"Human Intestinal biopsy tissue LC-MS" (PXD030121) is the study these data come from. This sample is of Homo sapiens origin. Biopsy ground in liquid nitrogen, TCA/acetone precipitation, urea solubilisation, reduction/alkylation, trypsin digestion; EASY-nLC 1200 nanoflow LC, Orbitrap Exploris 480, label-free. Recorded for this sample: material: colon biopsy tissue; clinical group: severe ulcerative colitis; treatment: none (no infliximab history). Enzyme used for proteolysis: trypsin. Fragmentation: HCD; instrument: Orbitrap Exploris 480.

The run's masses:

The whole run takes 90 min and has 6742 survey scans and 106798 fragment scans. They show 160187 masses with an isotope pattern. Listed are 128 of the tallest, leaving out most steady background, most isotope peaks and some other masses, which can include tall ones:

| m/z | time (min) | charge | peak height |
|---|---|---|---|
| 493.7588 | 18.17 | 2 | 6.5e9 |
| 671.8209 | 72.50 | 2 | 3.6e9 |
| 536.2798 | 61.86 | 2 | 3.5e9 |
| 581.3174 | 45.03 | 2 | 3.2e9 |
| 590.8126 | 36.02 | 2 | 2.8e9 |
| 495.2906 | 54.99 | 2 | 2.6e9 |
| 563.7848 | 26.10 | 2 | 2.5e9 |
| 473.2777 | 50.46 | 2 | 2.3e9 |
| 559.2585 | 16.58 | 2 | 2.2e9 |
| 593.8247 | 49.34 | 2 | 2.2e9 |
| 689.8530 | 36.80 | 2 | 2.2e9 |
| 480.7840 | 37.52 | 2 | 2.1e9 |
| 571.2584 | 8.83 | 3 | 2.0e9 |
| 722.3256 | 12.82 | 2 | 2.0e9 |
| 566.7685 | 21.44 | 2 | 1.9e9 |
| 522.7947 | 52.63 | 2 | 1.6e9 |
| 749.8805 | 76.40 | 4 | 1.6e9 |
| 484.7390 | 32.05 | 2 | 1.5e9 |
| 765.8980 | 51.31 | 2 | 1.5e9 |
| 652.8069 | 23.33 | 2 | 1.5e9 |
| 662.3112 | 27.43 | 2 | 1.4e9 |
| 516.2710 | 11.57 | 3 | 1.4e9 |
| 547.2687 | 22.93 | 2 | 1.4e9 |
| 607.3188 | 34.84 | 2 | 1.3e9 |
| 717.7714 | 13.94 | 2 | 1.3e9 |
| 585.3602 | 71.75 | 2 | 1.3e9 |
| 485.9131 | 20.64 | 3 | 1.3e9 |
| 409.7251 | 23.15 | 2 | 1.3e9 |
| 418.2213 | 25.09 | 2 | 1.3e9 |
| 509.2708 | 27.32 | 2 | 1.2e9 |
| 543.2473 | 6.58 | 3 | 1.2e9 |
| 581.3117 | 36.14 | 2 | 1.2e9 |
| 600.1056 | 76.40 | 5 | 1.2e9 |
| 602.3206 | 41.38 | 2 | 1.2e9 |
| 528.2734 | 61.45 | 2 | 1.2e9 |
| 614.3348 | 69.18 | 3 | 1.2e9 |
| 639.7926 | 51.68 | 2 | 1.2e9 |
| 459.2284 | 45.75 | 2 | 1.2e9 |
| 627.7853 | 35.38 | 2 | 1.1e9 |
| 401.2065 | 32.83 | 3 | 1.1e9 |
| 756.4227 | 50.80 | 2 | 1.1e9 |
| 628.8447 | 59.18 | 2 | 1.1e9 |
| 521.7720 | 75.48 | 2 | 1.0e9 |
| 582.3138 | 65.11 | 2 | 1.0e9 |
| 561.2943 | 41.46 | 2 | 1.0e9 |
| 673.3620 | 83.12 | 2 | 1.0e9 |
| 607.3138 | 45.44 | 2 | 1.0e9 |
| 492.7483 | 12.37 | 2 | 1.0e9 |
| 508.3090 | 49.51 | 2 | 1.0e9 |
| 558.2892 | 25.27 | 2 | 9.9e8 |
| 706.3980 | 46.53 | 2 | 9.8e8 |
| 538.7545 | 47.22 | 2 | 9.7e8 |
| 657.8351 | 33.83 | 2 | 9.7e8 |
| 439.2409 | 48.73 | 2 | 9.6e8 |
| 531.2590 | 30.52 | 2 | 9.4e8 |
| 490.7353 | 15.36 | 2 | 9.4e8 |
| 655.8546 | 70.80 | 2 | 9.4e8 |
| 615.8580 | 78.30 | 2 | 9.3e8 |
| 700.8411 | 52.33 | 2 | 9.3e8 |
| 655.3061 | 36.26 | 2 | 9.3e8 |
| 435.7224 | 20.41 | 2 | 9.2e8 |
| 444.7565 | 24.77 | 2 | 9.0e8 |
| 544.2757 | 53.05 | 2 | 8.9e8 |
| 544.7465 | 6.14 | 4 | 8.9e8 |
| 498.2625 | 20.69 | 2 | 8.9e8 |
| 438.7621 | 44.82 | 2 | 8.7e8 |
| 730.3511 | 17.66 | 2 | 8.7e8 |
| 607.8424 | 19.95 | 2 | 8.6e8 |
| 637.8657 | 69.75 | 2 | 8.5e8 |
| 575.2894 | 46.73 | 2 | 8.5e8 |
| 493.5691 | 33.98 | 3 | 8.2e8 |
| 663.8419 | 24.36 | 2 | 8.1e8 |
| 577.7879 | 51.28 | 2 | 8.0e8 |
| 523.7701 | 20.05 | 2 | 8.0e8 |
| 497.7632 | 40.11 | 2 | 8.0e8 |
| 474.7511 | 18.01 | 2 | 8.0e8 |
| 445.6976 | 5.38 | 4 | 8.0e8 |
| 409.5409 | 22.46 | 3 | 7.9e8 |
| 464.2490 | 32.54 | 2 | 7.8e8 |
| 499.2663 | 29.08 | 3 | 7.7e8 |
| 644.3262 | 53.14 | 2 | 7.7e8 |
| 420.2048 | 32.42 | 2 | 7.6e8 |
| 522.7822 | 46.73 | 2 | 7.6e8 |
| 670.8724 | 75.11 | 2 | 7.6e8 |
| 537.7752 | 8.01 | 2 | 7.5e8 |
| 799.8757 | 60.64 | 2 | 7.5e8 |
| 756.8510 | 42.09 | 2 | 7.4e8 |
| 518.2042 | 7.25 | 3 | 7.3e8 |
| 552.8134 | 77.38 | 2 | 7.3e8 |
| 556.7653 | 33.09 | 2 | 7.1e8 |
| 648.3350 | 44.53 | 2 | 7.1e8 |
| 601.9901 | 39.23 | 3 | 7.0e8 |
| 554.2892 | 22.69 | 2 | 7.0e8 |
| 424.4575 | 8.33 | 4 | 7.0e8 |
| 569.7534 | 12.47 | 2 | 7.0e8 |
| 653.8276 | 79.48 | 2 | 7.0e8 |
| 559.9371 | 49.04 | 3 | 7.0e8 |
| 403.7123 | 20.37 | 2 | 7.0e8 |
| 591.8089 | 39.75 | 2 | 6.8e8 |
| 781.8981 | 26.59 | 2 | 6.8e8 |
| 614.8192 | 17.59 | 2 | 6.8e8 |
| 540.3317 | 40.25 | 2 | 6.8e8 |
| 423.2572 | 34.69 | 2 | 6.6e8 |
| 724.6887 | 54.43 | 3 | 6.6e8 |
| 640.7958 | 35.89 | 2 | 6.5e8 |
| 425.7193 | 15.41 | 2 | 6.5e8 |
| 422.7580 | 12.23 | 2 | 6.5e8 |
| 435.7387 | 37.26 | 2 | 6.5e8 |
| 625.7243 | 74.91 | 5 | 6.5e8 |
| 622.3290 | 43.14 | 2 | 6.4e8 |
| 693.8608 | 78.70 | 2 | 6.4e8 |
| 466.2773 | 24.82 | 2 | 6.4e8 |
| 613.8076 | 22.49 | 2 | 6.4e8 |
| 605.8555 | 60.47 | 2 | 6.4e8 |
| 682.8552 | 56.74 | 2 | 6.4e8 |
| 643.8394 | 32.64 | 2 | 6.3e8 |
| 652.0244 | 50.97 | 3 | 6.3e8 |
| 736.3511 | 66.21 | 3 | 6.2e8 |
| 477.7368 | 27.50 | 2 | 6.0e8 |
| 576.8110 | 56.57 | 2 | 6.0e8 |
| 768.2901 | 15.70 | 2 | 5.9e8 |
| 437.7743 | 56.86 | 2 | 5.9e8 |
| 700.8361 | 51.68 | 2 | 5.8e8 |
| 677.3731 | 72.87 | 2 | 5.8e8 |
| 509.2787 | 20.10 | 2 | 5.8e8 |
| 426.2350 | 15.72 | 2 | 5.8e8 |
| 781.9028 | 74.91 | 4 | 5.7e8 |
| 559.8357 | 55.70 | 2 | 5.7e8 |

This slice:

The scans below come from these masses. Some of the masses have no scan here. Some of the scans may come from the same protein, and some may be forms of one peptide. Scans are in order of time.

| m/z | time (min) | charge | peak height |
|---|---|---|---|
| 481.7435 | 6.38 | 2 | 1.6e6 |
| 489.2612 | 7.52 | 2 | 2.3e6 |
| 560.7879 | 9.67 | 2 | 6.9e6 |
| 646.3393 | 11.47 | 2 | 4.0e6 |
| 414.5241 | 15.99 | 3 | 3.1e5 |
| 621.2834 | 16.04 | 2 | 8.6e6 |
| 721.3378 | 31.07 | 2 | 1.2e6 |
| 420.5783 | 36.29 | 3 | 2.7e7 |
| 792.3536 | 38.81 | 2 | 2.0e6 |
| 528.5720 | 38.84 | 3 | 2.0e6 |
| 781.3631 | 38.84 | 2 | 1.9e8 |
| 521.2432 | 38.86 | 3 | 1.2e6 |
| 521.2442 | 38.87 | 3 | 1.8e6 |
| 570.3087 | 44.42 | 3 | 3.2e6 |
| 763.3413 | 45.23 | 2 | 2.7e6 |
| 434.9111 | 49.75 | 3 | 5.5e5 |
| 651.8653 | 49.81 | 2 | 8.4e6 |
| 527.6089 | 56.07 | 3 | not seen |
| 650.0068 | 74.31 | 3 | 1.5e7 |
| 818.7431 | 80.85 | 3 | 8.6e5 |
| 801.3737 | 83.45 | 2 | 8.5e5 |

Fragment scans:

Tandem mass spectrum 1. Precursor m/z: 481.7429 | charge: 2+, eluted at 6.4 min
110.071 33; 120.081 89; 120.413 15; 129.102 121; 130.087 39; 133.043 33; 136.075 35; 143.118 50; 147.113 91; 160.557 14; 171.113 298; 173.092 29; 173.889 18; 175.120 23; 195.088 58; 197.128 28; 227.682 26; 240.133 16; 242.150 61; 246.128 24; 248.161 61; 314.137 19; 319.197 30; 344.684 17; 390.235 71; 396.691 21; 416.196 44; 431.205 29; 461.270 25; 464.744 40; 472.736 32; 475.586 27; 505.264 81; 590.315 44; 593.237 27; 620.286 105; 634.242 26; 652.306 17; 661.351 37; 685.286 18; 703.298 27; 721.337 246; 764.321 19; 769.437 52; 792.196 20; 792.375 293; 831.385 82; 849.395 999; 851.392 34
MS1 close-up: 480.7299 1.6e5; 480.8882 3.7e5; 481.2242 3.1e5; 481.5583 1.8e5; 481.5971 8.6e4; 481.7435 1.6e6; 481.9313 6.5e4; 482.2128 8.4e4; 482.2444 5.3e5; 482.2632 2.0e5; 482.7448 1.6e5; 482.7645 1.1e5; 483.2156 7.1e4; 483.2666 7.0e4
Peak annotations: 147.11 -> y1 +K | 248.16 -> y2 +T | 319.20 -> y3 +A | 390.24 -> y4 +A | 505.26 -> y5 +D | 620.29 -> y6 +D | 721.34 -> y7 +T | 792.38 -> y8 +A | 396.69 -> y8++ | 849.40 -> y9 +G | 171.11 -> b2 +IG | 242.15 -> b3 +A | 129.10 -> y1-H2O | 130.09 -> y1-NH3 | 831.39 -> y9-H2O | 416.20 -> y9-H2O++ | 143.12 -> a2 | 472.74 -> precursor-H2O++ | 173.09 -> internal-AT
Hits:
1. IGATDDAATK [secure, 99%]

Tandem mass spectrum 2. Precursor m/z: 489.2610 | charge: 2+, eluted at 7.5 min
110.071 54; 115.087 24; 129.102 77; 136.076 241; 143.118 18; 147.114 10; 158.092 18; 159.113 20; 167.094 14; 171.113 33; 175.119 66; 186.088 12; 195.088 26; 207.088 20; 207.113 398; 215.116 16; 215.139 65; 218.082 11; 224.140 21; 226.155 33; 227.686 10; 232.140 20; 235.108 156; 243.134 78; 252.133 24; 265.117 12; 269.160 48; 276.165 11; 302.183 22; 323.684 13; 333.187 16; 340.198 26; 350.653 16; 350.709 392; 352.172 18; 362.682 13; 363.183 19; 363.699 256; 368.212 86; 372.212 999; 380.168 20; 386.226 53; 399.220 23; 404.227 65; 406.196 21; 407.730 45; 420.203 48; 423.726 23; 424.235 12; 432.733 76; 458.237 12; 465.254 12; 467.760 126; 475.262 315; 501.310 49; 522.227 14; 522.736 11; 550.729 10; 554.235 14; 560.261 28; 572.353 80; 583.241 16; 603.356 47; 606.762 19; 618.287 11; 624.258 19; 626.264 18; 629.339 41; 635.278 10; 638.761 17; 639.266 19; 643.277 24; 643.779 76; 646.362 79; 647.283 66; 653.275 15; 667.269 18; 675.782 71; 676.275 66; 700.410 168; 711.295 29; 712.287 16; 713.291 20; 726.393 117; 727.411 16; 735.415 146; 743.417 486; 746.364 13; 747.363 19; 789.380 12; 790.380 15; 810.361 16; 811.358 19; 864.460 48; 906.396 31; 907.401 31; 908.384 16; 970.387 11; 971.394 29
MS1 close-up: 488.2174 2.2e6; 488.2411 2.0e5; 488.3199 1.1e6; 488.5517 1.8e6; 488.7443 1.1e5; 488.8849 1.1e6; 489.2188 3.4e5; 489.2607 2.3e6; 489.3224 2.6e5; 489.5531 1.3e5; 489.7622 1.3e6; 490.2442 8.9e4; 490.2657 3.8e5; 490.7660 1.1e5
Peak annotations: 175.12 -> y1 +R | 333.19 -> y3 +SA | 404.23 -> y4 +A | 475.26 -> y5 +A | 646.36 -> y6 +K[+43.0058] | 323.68 -> y6++ | 743.42 -> y7 +P | 372.21 -> y7++ | 407.73 -> y8++ +A | 235.11 -> b2 +YA | 252.13 -> b4++ +PK[+43.0058] | 158.09 -> y1-NH3 | 458.24 -> y5-NH3 | 629.34 -> y6-NH3 | 726.39 -> y7-NH3 | 363.70 -> y7-NH3++ | 399.22 -> y8-NH3++ | 207.11 -> a2 | 269.16 -> internal-PK[+43.0058] | 340.20 -> internal-APK[+43.0058] | 136.08 -> imm Y
Hits:
1. YAPK[+43.0058]AASAR [probable, 90%]

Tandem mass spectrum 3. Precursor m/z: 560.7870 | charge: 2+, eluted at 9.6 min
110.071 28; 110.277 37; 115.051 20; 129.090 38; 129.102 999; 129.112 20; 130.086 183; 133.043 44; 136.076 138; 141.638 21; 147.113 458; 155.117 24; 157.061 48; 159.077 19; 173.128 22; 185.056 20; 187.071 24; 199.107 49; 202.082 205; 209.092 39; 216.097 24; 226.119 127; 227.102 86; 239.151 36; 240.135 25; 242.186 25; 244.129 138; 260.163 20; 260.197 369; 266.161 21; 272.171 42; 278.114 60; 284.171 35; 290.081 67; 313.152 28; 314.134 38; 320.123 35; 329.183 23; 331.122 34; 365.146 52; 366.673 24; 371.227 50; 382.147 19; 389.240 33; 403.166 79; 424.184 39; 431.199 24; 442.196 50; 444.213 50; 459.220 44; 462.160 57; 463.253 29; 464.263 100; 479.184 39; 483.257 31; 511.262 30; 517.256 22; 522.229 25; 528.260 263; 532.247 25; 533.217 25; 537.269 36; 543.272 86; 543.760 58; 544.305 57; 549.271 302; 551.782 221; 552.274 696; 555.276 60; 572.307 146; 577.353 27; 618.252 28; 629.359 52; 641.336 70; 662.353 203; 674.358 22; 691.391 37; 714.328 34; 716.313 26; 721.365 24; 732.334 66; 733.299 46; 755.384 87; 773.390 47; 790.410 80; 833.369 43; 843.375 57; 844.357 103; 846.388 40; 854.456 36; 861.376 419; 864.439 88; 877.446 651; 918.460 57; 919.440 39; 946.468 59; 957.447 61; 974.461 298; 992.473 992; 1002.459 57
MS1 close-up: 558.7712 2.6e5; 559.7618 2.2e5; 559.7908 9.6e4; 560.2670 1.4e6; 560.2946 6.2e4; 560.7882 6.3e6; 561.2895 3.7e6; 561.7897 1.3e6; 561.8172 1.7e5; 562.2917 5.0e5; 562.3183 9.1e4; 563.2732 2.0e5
Peak annotations: 147.11 -> y1 +K | 260.20 -> y2 +L | 389.24 -> y3 +E | 549.27 -> y4 +C[+57.0215] | 662.35 -> y5 +I | 790.41 -> y6 +Q | 877.45 -> y7 +S | 992.47 -> y8 +D | 244.13 -> b2 +KD | 459.22 -> b4 +SQ | 572.31 -> b5 +I | 732.33 -> b6 +C[+57.0215] | 366.67 -> b6++ | 861.38 -> b7 +E | 974.46 -> b8 +L | 129.10 -> y1-H2O | 130.09 -> y1-NH3 | 242.19 -> y2-H2O | 371.23 -> y3-H2O | 532.25 -> y4-NH3 | 773.39 -> y6-NH3 | 226.12 -> b2-H2O | 227.10 -> b2-NH3 | 313.15 -> b3-H2O | 314.13 -> b3-NH3 | 442.20 -> b4-NH3 | 555.28 -> b5-NH3 | 714.33 -> b6-H2O | 843.38 -> b7-H2O | 844.36 -> b7-NH3 | 946.47 -> a8 | 551.78 -> precursor-H2O++ | 552.27 -> precursor-NH3++ | 216.10 -> internal-SQ | 290.08 -> internal-C[+57.0215]E | 329.18 -> internal-SQI | 403.17 -> internal-IC[+57.0215]E | 133.04 -> imm C(cam)
Hits:
1. KDSQIC[+57.0215]ELK [secure, 99%]

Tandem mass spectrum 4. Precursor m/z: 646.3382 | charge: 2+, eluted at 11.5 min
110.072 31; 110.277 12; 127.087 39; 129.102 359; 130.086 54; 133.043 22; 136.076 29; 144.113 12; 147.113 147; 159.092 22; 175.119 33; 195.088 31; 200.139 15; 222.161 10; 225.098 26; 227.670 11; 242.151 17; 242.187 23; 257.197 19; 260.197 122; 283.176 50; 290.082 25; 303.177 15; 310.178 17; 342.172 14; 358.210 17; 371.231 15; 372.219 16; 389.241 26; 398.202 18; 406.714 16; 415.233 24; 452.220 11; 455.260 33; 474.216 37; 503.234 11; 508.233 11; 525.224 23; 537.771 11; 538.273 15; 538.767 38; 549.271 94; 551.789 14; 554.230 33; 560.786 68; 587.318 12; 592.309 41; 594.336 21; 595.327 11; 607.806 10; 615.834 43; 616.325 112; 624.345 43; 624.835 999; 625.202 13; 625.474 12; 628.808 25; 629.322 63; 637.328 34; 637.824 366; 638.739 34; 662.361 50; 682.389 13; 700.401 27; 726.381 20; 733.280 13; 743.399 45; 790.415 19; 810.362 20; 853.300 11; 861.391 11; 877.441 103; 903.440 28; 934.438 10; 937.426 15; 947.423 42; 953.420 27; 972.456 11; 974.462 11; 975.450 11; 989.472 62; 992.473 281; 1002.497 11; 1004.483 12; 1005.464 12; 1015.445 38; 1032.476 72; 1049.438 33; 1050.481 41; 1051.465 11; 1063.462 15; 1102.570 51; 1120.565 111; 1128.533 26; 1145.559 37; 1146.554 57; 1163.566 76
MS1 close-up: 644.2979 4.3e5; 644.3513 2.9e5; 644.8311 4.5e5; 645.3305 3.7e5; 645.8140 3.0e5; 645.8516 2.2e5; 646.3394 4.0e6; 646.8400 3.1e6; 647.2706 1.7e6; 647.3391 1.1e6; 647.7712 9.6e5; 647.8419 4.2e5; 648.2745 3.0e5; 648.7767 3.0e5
Relative to scan 3, the neutral mass is about 171.10 Da heavier. Shared peaks include that scan's y1, y2, y3, y4, y5, y6, y7 and y8. Moved by the same mass, divided by the ion's charge: that scan's b2 to 415.23 (b3 here), b5 to 743.40 (b6 here), b6 to 903.44 (b7 here), b6++ to 452.22 (b7++ here), b7 to 1032.48 (b8 here).
Peak annotations: 147.11 -> y1 +K | 260.20 -> y2 +L | 389.24 -> y3 +E | 549.27 -> y4 +C[+57.0215] | 662.36 -> y5 +I | 790.42 -> y6 +Q | 877.44 -> y7 +S | 992.47 -> y8 +D | 1120.57 -> y9 +K | 560.79 -> y9++ | 415.23 -> b3 +K[+43.0058]KD | 743.40 -> b6 +SQI | 903.44 -> b7 +C[+57.0215] | 452.22 -> b7++ | 1032.48 -> b8 +E | 1145.56 -> b9 +L | 129.10 -> y1-H2O | 130.09 -> y1-NH3 | 242.19 -> y2-H2O | 371.23 -> y3-H2O | 372.22 -> y3-NH3 | 974.46 -> y8-H2O | 975.45 -> y8-NH3 | 1102.57 -> y9-H2O | 551.79 -> y9-H2O++ | 283.18 -> b2-NH3 | 398.20 -> b3-NH3 | 726.38 -> b6-NH3 | 1015.45 -> b8-NH3 | 508.23 -> b8-NH3++ | 1128.53 -> b9-NH3 | 144.11 -> a1 | 1004.48 -> a8 | 637.33 -> precursor-H2O++ | 637.82 -> precursor-NH3++ | 242.15 -> internal-QI | 290.08 -> internal-C[+57.0215]E | 133.04 -> imm C(cam)
Hits:
1. K[+43.0058]KDSQIC[+57.0215]ELK [favoured, 75%]
2. [+43.0058]-KKDSQIC[+57.0215]ELK [outside chance, 10%]
3. none of these [outside chance, 15%]

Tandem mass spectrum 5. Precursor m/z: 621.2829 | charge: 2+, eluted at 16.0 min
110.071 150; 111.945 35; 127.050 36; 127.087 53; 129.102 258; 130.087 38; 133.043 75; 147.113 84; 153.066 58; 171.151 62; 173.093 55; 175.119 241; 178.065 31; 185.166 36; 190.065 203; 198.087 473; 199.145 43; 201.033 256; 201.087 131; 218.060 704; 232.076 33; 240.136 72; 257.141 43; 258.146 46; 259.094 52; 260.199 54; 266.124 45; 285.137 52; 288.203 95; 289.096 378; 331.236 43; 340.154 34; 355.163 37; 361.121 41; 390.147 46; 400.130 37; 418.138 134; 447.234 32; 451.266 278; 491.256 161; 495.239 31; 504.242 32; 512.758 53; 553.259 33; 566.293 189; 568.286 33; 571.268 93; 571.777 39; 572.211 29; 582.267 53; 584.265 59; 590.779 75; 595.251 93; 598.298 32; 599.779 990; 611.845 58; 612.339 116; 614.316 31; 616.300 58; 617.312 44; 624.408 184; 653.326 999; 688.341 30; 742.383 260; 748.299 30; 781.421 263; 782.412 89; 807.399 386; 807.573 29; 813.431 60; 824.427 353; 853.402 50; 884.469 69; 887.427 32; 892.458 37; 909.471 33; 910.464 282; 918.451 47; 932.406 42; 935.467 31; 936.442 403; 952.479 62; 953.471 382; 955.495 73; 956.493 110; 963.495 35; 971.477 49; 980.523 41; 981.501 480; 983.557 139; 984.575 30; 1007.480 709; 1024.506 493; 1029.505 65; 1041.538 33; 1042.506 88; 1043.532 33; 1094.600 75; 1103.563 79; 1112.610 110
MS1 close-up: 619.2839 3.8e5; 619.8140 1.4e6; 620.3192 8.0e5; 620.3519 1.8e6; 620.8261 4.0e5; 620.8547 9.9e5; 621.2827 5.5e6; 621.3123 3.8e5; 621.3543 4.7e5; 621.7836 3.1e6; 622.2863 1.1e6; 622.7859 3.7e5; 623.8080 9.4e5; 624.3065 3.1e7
Peak annotations: 175.12 -> y1 +R | 288.20 -> y2 +I | 451.27 -> y3 +Y | 566.29 -> y4 +D | 653.33 -> y5 +S | 824.43 -> y6 +K[+43.0058] | 953.47 -> y7 +E | 1024.51 -> y8 +A | 512.76 -> y8++ | 218.06 -> b2 +GC[+57.0215] | 289.10 -> b3 +A | 418.14 -> b4 +E | 807.40 -> y6-NH3 | 935.47 -> y7-H2O | 936.44 -> y7-NH3 | 1007.48 -> y8-NH3 | 504.24 -> y8-NH3++ | 584.27 -> y9-NH3++ | 400.13 -> b4-H2O | 572.21 -> b5-NH3 | 190.07 -> a2 | 390.15 -> a4 | 173.09 -> internal-AE-CO | 201.09 -> internal-AE | 232.08 -> internal-C[+57.0215]A | 133.04 -> imm C(cam)
Hits:
1. GC[+57.0215]AEK[+43.0058]SDYIR [probable, 90%]

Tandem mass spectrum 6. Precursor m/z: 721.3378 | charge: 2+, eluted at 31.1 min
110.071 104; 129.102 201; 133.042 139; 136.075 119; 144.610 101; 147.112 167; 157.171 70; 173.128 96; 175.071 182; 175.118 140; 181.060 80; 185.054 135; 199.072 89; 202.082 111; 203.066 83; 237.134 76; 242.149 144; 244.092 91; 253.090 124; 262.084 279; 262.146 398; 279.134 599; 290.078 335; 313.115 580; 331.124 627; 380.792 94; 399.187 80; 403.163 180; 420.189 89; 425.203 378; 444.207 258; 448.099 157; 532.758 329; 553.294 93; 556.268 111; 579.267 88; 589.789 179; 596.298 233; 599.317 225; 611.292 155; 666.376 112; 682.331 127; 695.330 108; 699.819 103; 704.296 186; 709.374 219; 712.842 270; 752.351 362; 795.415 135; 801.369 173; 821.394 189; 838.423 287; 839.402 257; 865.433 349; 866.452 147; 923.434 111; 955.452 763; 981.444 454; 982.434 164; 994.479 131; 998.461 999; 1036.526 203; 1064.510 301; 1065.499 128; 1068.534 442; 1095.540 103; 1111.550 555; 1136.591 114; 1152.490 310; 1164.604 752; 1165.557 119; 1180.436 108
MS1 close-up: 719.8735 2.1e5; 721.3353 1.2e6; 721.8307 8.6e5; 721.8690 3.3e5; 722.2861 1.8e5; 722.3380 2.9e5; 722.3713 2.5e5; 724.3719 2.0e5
Peak annotations: 147.11 -> y1 +K | 425.20 -> y3 +YD | 596.30 -> y4 +K[+43.0058] | 838.42 -> y6 +EL | 998.46 -> y7 +C[+57.0215] | 1111.55 -> y8 +I | 556.27 -> y8++ | 203.07 -> b2 +DS | 331.12 -> b3 +Q | 444.21 -> b4 +I | 129.10 -> y1-H2O | 579.27 -> y4-NH3 | 821.39 -> y6-NH3 | 981.44 -> y7-NH3 | 611.29 -> y9-H2O++ | 185.05 -> b2-H2O | 313.12 -> b3-H2O | 175.07 -> a2 | 403.16 -> internal-IC[+57.0215]E | 133.04 -> imm C(cam) | 136.08 -> imm Y
Hits:
1. DSQIC[+57.0215]ELK[+43.0058]YDK [probable, 90%]

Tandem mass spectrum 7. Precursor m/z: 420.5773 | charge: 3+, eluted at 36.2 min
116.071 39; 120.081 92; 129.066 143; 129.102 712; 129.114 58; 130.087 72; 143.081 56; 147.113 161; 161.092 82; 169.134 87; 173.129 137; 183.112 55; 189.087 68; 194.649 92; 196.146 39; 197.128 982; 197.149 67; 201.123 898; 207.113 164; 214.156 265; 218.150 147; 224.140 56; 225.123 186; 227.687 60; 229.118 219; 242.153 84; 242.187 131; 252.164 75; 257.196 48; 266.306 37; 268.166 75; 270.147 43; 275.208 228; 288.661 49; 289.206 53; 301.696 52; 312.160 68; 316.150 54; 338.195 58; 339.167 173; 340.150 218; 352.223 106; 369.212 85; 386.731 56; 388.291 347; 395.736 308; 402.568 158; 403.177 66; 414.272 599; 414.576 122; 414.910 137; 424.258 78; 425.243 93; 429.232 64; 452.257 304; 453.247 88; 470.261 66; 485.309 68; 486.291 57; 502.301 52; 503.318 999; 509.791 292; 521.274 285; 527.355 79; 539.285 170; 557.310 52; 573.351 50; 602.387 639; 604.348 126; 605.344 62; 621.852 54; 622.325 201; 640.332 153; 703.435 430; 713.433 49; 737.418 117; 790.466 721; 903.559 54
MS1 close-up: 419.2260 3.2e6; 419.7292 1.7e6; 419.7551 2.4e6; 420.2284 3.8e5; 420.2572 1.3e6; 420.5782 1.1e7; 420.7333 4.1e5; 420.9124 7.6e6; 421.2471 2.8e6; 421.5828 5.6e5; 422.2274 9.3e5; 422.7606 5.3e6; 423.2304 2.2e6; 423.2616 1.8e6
Peak annotations: 147.11 -> y1 +K | 275.21 -> y2 +K | 388.29 -> y3 +L | 194.65 -> y3++ | 503.32 -> y4 +D | 252.16 -> y4++ | 602.39 -> y5 +V | 301.70 -> y5++ | 703.44 -> y6 +T | 352.22 -> y6++ | 790.47 -> y7 +S | 395.74 -> y7++ | 903.56 -> y8 +L | 509.79 -> y9++ +D | 242.15 -> b2 +QI | 470.26 -> b4 +DL | 557.31 -> b10++ | 129.10 -> y1-H2O | 130.09 -> y1-NH3 | 257.20 -> y2-H2O | 485.31 -> y4-H2O | 486.29 -> y4-NH3 | 386.73 -> y7-H2O++ | 224.14 -> b2-H2O | 225.12 -> b2-NH3 | 339.17 -> b3-H2O | 340.15 -> b3-NH3 | 539.29 -> b5-H2O | 640.33 -> b6-H2O | 214.16 -> a2 | 414.58 -> precursor-H2O+++ | 161.09 -> internal-ST-CO | 173.13 -> internal-LS-CO | 183.11 -> internal-LS-H2O | 189.09 -> internal-ST | 201.12 -> internal-LS | 229.12 -> internal-ID | 242.19 -> internal-LK | 316.15 -> internal-DLS | 429.23 -> internal-IDLS | 414.91 -> precursor-H2O+++ 13C
Hits:
1. QIDLSTVDLKK [secure, 99%]

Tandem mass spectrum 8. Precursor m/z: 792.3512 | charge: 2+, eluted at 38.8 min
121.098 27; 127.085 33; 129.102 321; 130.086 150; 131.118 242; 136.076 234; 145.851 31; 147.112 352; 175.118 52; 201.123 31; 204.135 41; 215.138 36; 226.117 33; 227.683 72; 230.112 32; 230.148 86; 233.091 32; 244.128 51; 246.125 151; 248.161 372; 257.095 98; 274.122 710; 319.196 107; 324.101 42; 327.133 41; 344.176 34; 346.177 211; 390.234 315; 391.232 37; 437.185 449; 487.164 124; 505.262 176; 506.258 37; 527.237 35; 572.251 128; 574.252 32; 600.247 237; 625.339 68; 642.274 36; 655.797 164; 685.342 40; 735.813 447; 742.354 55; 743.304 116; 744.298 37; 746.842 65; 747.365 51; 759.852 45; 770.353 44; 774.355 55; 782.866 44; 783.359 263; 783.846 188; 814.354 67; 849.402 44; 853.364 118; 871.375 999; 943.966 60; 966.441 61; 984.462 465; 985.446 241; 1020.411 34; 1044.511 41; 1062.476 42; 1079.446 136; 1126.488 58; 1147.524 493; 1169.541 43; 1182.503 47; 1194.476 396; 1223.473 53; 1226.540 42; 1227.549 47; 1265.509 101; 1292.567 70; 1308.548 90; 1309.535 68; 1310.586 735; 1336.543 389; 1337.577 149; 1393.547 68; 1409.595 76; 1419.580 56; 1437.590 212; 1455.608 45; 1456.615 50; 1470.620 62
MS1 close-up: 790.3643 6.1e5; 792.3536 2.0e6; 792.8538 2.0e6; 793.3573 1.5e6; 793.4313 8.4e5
Compared with scan 1, the neutral mass is about 621.22 Da heavier. Recurring here: scan 1's y1, y2, y3, y4 and y5. Shifted by that mass: that scan's y9 to 1470.62 (y13 here).
Peak annotations: 147.11 -> y1 +K | 248.16 -> y2 +T | 319.20 -> y3 +A | 390.23 -> y4 +A | 505.26 -> y5 +D | 642.27 -> y6 +D[+21.9819] | 814.35 -> y8 +AT | 871.38 -> y9 +G | 984.46 -> y10 +I | 1147.52 -> y11 +Y | 1310.59 -> y12 +Y | 655.80 -> y12++ | 1470.62 -> y13 +C[+57.0215] | 735.81 -> y13++ | 274.12 -> b2 +LC[+57.0215] | 437.19 -> b3 +Y | 600.25 -> b4 +Y | 770.35 -> b6 +IG | 1079.45 -> b9 +ATD[+21.9819] | 1194.48 -> b10 +D | 1265.51 -> b11 +A | 1336.54 -> b12 +A | 1437.59 -> b13 +T | 129.10 -> y1-H2O | 130.09 -> y1-NH3 | 230.15 -> y2-H2O | 853.36 -> y9-H2O | 966.44 -> y10-H2O | 1292.57 -> y12-H2O | 1419.58 -> b13-H2O | 246.13 -> a2 | 572.25 -> a4 | 742.35 -> a6 | 1308.55 -> a12 | 1409.60 -> a13 | 783.85 -> precursor-NH3++ | 226.12 -> internal-AAT-H2O | 230.11 -> internal-GAT | 244.13 -> internal-AAT | 324.10 -> internal-C[+57.0215]Y | 327.13 -> internal-YY | 487.16 -> internal-C[+57.0215]YY | 136.08 -> imm Y
Hits:
1. LC[+57.0215]YYIGATDDAATK with a sodium ion in place of a proton (+21.982 Da) (unlocalised) [probable, 90%]

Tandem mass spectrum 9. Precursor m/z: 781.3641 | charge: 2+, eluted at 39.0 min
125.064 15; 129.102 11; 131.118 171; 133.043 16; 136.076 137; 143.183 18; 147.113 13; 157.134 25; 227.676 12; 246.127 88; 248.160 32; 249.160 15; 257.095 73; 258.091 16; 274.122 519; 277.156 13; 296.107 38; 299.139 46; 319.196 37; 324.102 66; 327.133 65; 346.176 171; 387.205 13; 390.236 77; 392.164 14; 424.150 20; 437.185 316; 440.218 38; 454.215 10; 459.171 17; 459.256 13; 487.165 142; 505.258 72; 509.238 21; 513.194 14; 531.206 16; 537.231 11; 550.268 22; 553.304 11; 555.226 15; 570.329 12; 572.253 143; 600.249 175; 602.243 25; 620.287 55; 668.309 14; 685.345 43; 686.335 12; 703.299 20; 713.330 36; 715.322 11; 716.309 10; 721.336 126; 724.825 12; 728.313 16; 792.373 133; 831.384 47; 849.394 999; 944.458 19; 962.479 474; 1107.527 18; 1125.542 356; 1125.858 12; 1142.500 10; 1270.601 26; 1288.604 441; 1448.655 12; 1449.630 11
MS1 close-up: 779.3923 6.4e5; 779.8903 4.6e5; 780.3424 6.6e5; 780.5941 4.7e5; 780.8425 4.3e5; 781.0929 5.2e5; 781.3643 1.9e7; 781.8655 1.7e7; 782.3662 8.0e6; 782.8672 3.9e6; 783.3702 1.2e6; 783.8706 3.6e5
Compared with scan 8, the neutral mass is about 21.97 Da lighter. Shared peaks include scan 8's b2, b3, b4, y1, y2, y3, y4 and y5. Moved by the same mass: scan 8's y6 to 620.29, y8 to 792.37, y9 to 849.39, y10 to 962.48, y11 to 1125.54.
Peak annotations: 147.11 -> y1 +K | 248.16 -> y2 +T | 319.20 -> y3 +A | 390.24 -> y4 +A | 505.26 -> y5 +D | 620.29 -> y6 +D | 721.34 -> y7 +T | 792.37 -> y8 +A | 849.39 -> y9 +G | 962.48 -> y10 +I | 1125.54 -> y11 +Y | 1288.60 -> y12 +Y | 724.83 -> y13++ +C[+57.0215] | 274.12 -> b2 +LC[+57.0215] | 437.19 -> b3 +Y | 600.25 -> b4 +Y | 713.33 -> b5 +I | 129.10 -> y1-H2O | 831.38 -> y9-H2O | 1107.53 -> y11-H2O | 1270.60 -> y12-H2O | 716.31 -> y13-NH3++ | 246.13 -> a2 | 572.25 -> a4 | 249.16 -> internal-YI-CO | 277.16 -> internal-YI | 296.11 -> internal-C[+57.0215]Y-CO | 299.14 -> internal-YY-CO | 324.10 -> internal-C[+57.0215]Y | 327.13 -> internal-YY | 440.22 -> internal-YYI | 487.17 -> internal-C[+57.0215]YY | 133.04 -> imm C(cam) | 136.08 -> imm Y
Hits:
1. LC[+57.0215]YYIGATDDAATK [secure, 99%]

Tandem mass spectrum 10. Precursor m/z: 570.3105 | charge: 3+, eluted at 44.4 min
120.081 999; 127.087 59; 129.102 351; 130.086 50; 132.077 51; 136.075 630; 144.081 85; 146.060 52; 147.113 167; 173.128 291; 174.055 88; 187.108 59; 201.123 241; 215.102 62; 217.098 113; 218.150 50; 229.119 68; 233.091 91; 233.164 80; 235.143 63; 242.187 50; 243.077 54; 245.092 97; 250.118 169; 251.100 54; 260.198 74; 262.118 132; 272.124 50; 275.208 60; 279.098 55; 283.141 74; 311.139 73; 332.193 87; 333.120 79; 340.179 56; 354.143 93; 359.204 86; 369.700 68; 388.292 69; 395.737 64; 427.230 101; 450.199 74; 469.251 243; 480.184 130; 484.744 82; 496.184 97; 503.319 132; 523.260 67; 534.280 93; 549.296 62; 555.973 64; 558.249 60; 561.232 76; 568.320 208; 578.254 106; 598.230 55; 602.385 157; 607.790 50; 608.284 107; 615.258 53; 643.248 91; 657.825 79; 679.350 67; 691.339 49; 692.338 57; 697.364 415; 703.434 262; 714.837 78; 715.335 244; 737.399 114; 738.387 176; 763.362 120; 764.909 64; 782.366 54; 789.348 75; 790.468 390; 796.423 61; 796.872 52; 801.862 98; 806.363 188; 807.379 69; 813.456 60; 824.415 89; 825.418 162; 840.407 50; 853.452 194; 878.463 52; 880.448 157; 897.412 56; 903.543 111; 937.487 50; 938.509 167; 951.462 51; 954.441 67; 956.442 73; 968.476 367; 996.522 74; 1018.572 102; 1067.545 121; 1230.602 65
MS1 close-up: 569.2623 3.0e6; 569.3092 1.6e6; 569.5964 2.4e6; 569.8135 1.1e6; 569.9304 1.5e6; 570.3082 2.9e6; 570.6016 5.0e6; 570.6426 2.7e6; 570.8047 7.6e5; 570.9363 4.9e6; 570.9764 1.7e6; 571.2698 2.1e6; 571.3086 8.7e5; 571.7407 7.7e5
Peak annotations: 147.11 -> y1 +K | 275.21 -> y2 +K | 388.29 -> y3 +L | 503.32 -> y4 +D | 602.39 -> y5 +V | 703.43 -> y6 +T | 790.47 -> y7 +S | 395.74 -> y7++ | 903.54 -> y8 +L | 1018.57 -> y9 +D | 450.20 -> b3 +[+43.0058]-YDK | 578.25 -> b4 +Q | 691.34 -> b5 +I | 806.36 -> b6 +D | 129.10 -> y1-H2O | 130.09 -> y1-NH3 | 561.23 -> b4-NH3 | 789.35 -> b6-NH3 | 136.08 -> imm Y
Hits:
1. [+43.0058]-YDKQIDLSTVDLKK [uncertain, 45%]
2. YDK[+43.0058]QIDLSTVDLKK [uncertain, 40%]
3. none of these [outside chance, 15%]

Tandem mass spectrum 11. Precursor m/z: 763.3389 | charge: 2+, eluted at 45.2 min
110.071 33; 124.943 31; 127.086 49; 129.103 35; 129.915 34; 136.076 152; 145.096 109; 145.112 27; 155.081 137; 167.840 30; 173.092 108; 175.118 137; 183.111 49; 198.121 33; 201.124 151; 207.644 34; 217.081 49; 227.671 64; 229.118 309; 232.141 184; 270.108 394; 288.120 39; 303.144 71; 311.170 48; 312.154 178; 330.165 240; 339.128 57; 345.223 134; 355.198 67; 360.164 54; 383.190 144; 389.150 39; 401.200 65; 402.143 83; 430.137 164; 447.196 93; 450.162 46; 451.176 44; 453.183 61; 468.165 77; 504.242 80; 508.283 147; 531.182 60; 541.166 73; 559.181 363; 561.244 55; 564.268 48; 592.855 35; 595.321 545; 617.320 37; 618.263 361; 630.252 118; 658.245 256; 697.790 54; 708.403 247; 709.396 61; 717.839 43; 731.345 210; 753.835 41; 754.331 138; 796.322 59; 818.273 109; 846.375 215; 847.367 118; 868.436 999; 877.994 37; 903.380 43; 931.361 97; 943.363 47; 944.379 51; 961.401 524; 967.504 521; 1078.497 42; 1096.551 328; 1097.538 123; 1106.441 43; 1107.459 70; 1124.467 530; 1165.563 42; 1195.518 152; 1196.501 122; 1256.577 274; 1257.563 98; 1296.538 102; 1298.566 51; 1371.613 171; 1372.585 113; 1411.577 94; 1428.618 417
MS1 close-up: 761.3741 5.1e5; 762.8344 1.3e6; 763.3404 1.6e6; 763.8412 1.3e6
Peak annotations: 175.12 -> y1 +R | 232.14 -> y2 +G | 345.22 -> y3 +L | 508.28 -> y4 +Y | 595.32 -> y5 +S | 708.40 -> y6 +I | 868.44 -> y7 +C[+57.0215] | 967.50 -> y8 +V | 1096.55 -> y9 +E | 1256.58 -> y10 +C[+57.0215] | 1371.61 -> y11 +D | 1428.62 -> y12 +G | 155.08 -> b2 +PG | 270.11 -> b3 +D | 430.14 -> b4 +C[+57.0215] | 559.18 -> b5 +E | 658.25 -> b6 +V | 818.27 -> b7 +C[+57.0215] | 931.36 -> b8 +I | 1411.58 -> y12-NH3 | 541.17 -> b5-H2O | 127.09 -> a2 | 402.14 -> a4 | 531.18 -> a5 | 630.25 -> a6 | 754.33 -> precursor-H2O++ | 183.11 -> internal-IS-H2O | 201.12 -> internal-IS | 229.12 -> internal-EV | 389.15 -> internal-C[+57.0215]EV | 136.08 -> imm Y
Hits:
1. PGDC[+57.0215]EVC[+57.0215]ISYLGR [secure, 99%]

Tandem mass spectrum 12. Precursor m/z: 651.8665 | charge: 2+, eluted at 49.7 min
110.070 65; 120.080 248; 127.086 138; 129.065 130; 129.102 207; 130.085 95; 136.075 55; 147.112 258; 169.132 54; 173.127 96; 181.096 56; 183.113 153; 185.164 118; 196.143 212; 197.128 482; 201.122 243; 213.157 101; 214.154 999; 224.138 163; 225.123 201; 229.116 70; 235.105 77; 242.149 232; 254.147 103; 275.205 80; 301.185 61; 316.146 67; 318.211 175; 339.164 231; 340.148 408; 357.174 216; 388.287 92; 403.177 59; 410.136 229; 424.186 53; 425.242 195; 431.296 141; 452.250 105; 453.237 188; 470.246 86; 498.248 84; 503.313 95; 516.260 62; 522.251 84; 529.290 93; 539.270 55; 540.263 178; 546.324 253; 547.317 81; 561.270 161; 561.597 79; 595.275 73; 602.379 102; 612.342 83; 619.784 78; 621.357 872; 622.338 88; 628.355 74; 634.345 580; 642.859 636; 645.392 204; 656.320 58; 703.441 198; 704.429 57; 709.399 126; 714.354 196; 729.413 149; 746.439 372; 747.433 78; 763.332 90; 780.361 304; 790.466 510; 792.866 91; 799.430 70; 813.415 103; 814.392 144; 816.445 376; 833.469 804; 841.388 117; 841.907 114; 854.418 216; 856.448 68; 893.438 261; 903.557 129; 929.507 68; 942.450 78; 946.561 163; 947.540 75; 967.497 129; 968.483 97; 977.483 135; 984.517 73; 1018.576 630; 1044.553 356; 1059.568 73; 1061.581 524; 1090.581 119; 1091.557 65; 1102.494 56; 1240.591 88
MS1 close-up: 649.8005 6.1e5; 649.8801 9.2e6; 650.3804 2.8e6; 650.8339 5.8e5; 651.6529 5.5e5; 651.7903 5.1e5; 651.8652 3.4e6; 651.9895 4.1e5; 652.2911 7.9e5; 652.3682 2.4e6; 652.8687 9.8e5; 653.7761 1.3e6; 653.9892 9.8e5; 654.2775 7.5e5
Against scan 7, this peptide measures about 43.01 Da heavier. The peaks in common include that scan's b2 and y1. Moved by the same mass: scan 7's y2 to 318.21, y3 to 431.30, y4 to 546.32, y5 to 645.39, y6 to 746.44.
Peak annotations: 147.11 -> y1 +K | 318.21 -> y2 +K[+43.0058] | 431.30 -> y3 +L | 546.32 -> y4 +D | 645.39 -> y5 +V | 746.44 -> y6 +T | 833.47 -> y7 +S | 946.56 -> y8 +L | 1061.58 -> y9 +D | 242.15 -> b2 +QI | 357.17 -> b3 +D | 129.10 -> y1-H2O | 130.09 -> y1-NH3 | 301.19 -> y2-NH3 | 529.29 -> y4-NH3 | 729.41 -> y6-NH3 | 816.45 -> y7-NH3 | 1044.55 -> y9-NH3 | 224.14 -> b2-H2O | 225.12 -> b2-NH3 | 339.16 -> b3-H2O | 340.15 -> b3-NH3 | 452.25 -> b4-H2O | 453.24 -> b4-NH3 | 540.26 -> b5-NH3 | 854.42 -> b8-H2O | 967.50 -> b9-H2O | 968.48 -> b9-NH3 | 214.15 -> a2 | 642.86 -> precursor-H2O++ | 173.13 -> internal-LS-CO | 183.11 -> internal-LS-H2O | 201.12 -> internal-LS | 229.12 -> internal-ID
Hits:
1. QIDLSTVDLK[+43.0058]K [probable, 90%]

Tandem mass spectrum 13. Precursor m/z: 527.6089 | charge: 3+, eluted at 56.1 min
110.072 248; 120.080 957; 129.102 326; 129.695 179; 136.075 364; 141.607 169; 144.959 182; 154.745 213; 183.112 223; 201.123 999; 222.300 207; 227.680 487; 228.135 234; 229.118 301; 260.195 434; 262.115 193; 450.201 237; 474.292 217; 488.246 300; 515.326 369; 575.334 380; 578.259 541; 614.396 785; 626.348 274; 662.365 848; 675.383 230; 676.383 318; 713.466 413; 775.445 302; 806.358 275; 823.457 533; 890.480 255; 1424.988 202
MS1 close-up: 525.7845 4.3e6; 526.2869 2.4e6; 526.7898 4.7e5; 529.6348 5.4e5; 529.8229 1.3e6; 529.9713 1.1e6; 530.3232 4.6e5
Peak annotations: 260.20 -> y2 +LK | 474.29 -> y4 +VD | 575.33 -> y5 +T | 662.37 -> y6 +S | 775.45 -> y7 +L | 890.48 -> y8 +D | 450.20 -> b3 +YDK[+43.0058] | 578.26 -> b4 +Q | 806.36 -> b6 +ID | 129.10 -> y1-H2O | 136.08 -> imm Y
Hits:
1. YDK[+43.0058]QIDLSTVDLK [favoured, 65%]
2. [+43.0058]-YDKQIDLSTVDLK [outside chance, 25%]

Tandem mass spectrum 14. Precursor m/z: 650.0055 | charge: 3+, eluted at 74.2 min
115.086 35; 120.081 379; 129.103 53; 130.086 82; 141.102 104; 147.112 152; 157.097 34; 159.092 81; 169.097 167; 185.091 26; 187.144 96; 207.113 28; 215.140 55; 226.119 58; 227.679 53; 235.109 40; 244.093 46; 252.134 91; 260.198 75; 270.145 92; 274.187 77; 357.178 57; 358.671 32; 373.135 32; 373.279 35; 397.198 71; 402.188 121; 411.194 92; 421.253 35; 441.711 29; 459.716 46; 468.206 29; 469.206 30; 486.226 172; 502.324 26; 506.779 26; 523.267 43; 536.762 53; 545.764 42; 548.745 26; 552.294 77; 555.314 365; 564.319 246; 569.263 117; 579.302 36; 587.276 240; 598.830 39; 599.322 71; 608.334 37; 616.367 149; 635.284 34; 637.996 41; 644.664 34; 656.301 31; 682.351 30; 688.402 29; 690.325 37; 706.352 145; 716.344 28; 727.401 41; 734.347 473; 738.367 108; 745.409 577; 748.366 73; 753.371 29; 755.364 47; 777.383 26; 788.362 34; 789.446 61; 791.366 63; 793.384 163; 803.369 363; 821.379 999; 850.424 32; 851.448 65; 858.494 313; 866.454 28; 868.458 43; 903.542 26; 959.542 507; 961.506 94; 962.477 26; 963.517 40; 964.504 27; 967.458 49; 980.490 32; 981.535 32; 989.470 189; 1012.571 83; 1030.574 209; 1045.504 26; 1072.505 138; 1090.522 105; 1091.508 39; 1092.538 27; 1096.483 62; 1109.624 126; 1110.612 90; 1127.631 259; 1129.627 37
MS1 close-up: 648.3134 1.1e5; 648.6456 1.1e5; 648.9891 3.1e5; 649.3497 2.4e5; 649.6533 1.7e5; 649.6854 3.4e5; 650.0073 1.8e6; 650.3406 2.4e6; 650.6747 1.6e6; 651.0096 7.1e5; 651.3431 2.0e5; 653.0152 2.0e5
Peak annotations: 147.11 -> y1 +K | 260.20 -> y2 +I | 373.28 -> y3 +L | 187.14 -> y3++ | 502.32 -> y4 +E | 616.37 -> y5 +N | 745.41 -> y6 +E | 858.49 -> y7 +I | 959.54 -> y8 +T | 1030.57 -> y9 +A | 1127.63 -> y10 +P | 564.32 -> y10++ | 486.23 -> b4 | 587.28 -> b5 +T | 734.35 -> b6 +F | 821.38 -> b7 +S | 411.19 -> b7++ | 459.72 -> b8++ +P | 989.47 -> b9 +A | 1090.52 -> b10 +T | 545.76 -> b10++ | 788.36 -> b14++ | 129.10 -> y1-H2O | 130.09 -> y1-NH3 | 727.40 -> y6-H2O | 1012.57 -> y9-H2O | 506.78 -> y9-H2O++ | 1109.62 -> y10-H2O | 1110.61 -> y10-NH3 | 555.31 -> y10-H2O++ | 598.83 -> y11-H2O++ | 599.32 -> y11-NH3++ | 469.21 -> b4-NH3 | 235.11 -> b4-NH3++ | 569.26 -> b5-H2O | 716.34 -> b6-H2O | 358.67 -> b6-H2O++ | 803.37 -> b7-H2O | 402.19 -> b7-H2O++ | 1072.51 -> b10-H2O | 536.76 -> b10-H2O++ | 706.35 -> a6 | 793.38 -> a7 | 141.10 -> internal-PA-CO | 157.10 -> internal-SP-CO | 169.10 -> internal-PA | 185.09 -> internal-SP | 215.14 -> internal-TI | 244.09 -> internal-EN | 252.13 -> internal-PAT-H2O | 270.15 -> internal-PAT | 357.18 -> internal-IEN | 373.14 -> internal-ENE | 120.08 -> imm F
Hits:
1. DRDVTFSPATIENELIK [secure, 99%]

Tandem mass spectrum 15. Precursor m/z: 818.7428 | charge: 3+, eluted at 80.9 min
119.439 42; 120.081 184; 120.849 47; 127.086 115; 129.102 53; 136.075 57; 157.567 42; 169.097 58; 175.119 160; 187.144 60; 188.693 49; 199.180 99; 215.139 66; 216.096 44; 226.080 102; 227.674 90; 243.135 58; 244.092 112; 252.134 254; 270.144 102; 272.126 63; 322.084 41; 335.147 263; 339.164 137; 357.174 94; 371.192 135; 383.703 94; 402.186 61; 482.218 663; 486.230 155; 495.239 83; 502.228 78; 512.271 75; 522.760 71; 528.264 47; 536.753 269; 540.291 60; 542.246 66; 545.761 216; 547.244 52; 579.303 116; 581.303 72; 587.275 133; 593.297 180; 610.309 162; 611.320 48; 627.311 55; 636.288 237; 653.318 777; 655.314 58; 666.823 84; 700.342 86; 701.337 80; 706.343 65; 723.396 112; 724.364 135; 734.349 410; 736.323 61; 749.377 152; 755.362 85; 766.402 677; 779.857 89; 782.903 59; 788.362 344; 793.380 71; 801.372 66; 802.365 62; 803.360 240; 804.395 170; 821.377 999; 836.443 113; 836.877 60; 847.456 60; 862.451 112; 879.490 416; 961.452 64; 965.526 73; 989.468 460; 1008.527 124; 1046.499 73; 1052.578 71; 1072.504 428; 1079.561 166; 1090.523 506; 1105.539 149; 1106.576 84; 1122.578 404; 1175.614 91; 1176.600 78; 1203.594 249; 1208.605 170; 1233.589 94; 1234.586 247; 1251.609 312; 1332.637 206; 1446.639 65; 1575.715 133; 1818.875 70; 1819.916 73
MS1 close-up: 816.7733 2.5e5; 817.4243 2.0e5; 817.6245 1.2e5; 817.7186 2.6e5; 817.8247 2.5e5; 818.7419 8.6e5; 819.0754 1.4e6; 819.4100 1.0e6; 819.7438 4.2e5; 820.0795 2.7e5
Relative to scan 14, this peptide measures about 506.21 Da heavier. The peaks in common include that scan's b4, b5, b6, b7, b9, b10, b10++ and b14++. Shifted by that mass: that scan's y1 to 653.32 (y4 here), y2 to 766.40 (y5 here), y3 to 879.49 (y6 here), y4 to 1008.53 (y7 here), y5 to 1122.58 (y8 here).
Peak annotations: 175.12 -> y1 +R | 335.15 -> y2 +C[+57.0215] | 482.22 -> y3 +F | 653.32 -> y4 +K[+43.0058] | 766.40 -> y5 +I | 383.70 -> y5++ | 879.49 -> y6 +L | 1008.53 -> y7 +E | 1122.58 -> y8 +N | 1251.61 -> y9 +E | 486.23 -> b4 | 587.28 -> b5 +T | 734.35 -> b6 +F | 821.38 -> b7 +S | 989.47 -> b9 +PA | 495.24 -> b9++ | 1090.52 -> b10 +T | 545.76 -> b10++ | 1203.59 -> b11 +I | 1332.64 -> b12 +E | 666.82 -> b12++ | 1575.72 -> b14 +NE | 788.36 -> b14++ | 636.29 -> y4-NH3 | 749.38 -> y5-NH3 | 862.45 -> y6-NH3 | 1105.54 -> y8-NH3 | 1233.59 -> y9-H2O | 1234.59 -> y9-NH3 | 724.36 -> y11-H2O++ | 803.36 -> b7-H2O | 402.19 -> b7-H2O++ | 1072.50 -> b10-H2O | 536.75 -> b10-H2O++ | 593.30 -> b11-H2O++ | 779.86 -> b14-NH3++ | 793.38 -> a7 | 169.10 -> internal-PA | 187.14 -> internal-TI-CO | 215.14 -> internal-TI | 216.10 -> internal-EN-CO | 226.08 -> internal-EN-H2O | 243.14 -> internal-IE | 244.09 -> internal-EN | 252.13 -> internal-PAT-H2O | 270.14 -> internal-PAT | 339.16 -> internal-IEN-H2O | 357.17 -> internal-IEN | 512.27 -> internal-PATIE | 120.08 -> imm F
Hits:
1. DRDVTFSPATIENELIK[+43.0058]FC[+57.0215]R [probable, 90%]

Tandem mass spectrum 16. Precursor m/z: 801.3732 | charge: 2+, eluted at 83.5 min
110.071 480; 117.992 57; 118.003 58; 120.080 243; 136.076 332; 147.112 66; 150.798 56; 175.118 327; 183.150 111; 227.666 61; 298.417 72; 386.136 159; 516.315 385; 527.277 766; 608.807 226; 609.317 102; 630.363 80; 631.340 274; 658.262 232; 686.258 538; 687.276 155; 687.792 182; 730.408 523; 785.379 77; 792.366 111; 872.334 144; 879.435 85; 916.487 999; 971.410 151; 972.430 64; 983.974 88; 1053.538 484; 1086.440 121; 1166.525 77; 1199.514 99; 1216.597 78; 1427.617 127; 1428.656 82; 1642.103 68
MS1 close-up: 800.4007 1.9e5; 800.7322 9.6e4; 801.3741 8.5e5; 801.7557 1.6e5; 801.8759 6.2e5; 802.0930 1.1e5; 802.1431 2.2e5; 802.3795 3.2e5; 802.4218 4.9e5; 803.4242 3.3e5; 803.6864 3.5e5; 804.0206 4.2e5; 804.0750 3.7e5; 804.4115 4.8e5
Peak annotations: 175.12 -> y1 +R | 516.32 -> y4 +LLD | 631.34 -> y5 +D | 730.41 -> y6 +V | 916.49 -> y7 +W | 1053.54 -> y8 +H | 527.28 -> y8++ | 1216.60 -> y9 +Y | 608.81 -> y9++ | 386.14 -> b3 +C[+39.9949]EL | 686.26 -> b5 +YH | 872.33 -> b6 +W | 971.41 -> b7 +V | 1086.44 -> b8 +D | 1199.51 -> b9 +L | 1427.62 -> b11 +LD | 658.26 -> a5 | 792.37 -> precursor-H2O++ | 110.07 -> imm H | 136.08 -> imm Y
Hits:
1. C[+39.9949]ELYHWVDLLDR [favoured, 70%]
2. none of these [outside chance, 30%]

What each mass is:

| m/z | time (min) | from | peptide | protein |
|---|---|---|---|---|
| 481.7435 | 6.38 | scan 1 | IGATDDAATK | MANF |
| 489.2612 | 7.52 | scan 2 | YAPK[+43.0058]AASAR | MANF |
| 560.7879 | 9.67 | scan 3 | KDSQIC[+57.0215]ELK | MANF |
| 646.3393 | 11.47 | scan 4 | K[+43.0058]KDSQIC[+57.0215]ELK (site uncertain) | MANF |
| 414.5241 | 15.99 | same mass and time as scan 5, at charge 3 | GC[+57.0215]AEK[+43.0058]SDYIR | MANF |
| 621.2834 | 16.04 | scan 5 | GC[+57.0215]AEK[+43.0058]SDYIR | MANF |
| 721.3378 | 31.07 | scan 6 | DSQIC[+57.0215]ELK[+43.0058]YDK | MANF |
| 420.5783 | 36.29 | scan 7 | QIDLSTVDLKK | MANF |
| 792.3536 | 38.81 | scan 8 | LC[+57.0215]YYIGATDDAATK with a sodium ion in place of a proton (+21.982 Da) (unlocalised) | MANF |
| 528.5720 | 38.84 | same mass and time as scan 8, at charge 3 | LC[+57.0215]YYIGATDDAATK plus a sodium ion in place of a proton (+21.982 Da), site not determined | MANF |
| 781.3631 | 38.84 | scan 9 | LC[+57.0215]YYIGATDDAATK | MANF |
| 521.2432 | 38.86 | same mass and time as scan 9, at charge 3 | LC[+57.0215]YYIGATDDAATK | MANF |
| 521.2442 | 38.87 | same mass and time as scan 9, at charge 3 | LC[+57.0215]YYIGATDDAATK | MANF |
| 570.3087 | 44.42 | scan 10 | [+43.0058]-YDKQIDLSTVDLKK (site uncertain) | MANF |
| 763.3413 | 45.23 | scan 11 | PGDC[+57.0215]EVC[+57.0215]ISYLGR | MANF |
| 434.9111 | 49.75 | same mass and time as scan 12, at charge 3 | QIDLSTVDLK[+43.0058]K | MANF |
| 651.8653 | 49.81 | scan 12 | QIDLSTVDLK[+43.0058]K | MANF |
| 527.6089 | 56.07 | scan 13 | YDK[+43.0058]QIDLSTVDLK (site uncertain) | MANF |
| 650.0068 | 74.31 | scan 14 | DRDVTFSPATIENELIK | MANF |
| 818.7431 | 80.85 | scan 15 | DRDVTFSPATIENELIK[+43.0058]FC[+57.0215]R | MANF |
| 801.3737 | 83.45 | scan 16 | C[+39.9949]ELYHWVDLLDR (uncertain) | HUWE1, if the peptide is right |

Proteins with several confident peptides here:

- Scans 1, 2, 3, 4, 5, 6, 7, 8, 9, 10, 11, 12, 13, 14 and 15: 13 peptides of Mesencephalic astrocyte-derived neurotrophic factor (MANF, P55145). These scans cover residues 27-39, 46-65, 74-87, 111-134, 153-162 and 171-179 of its 182 residues.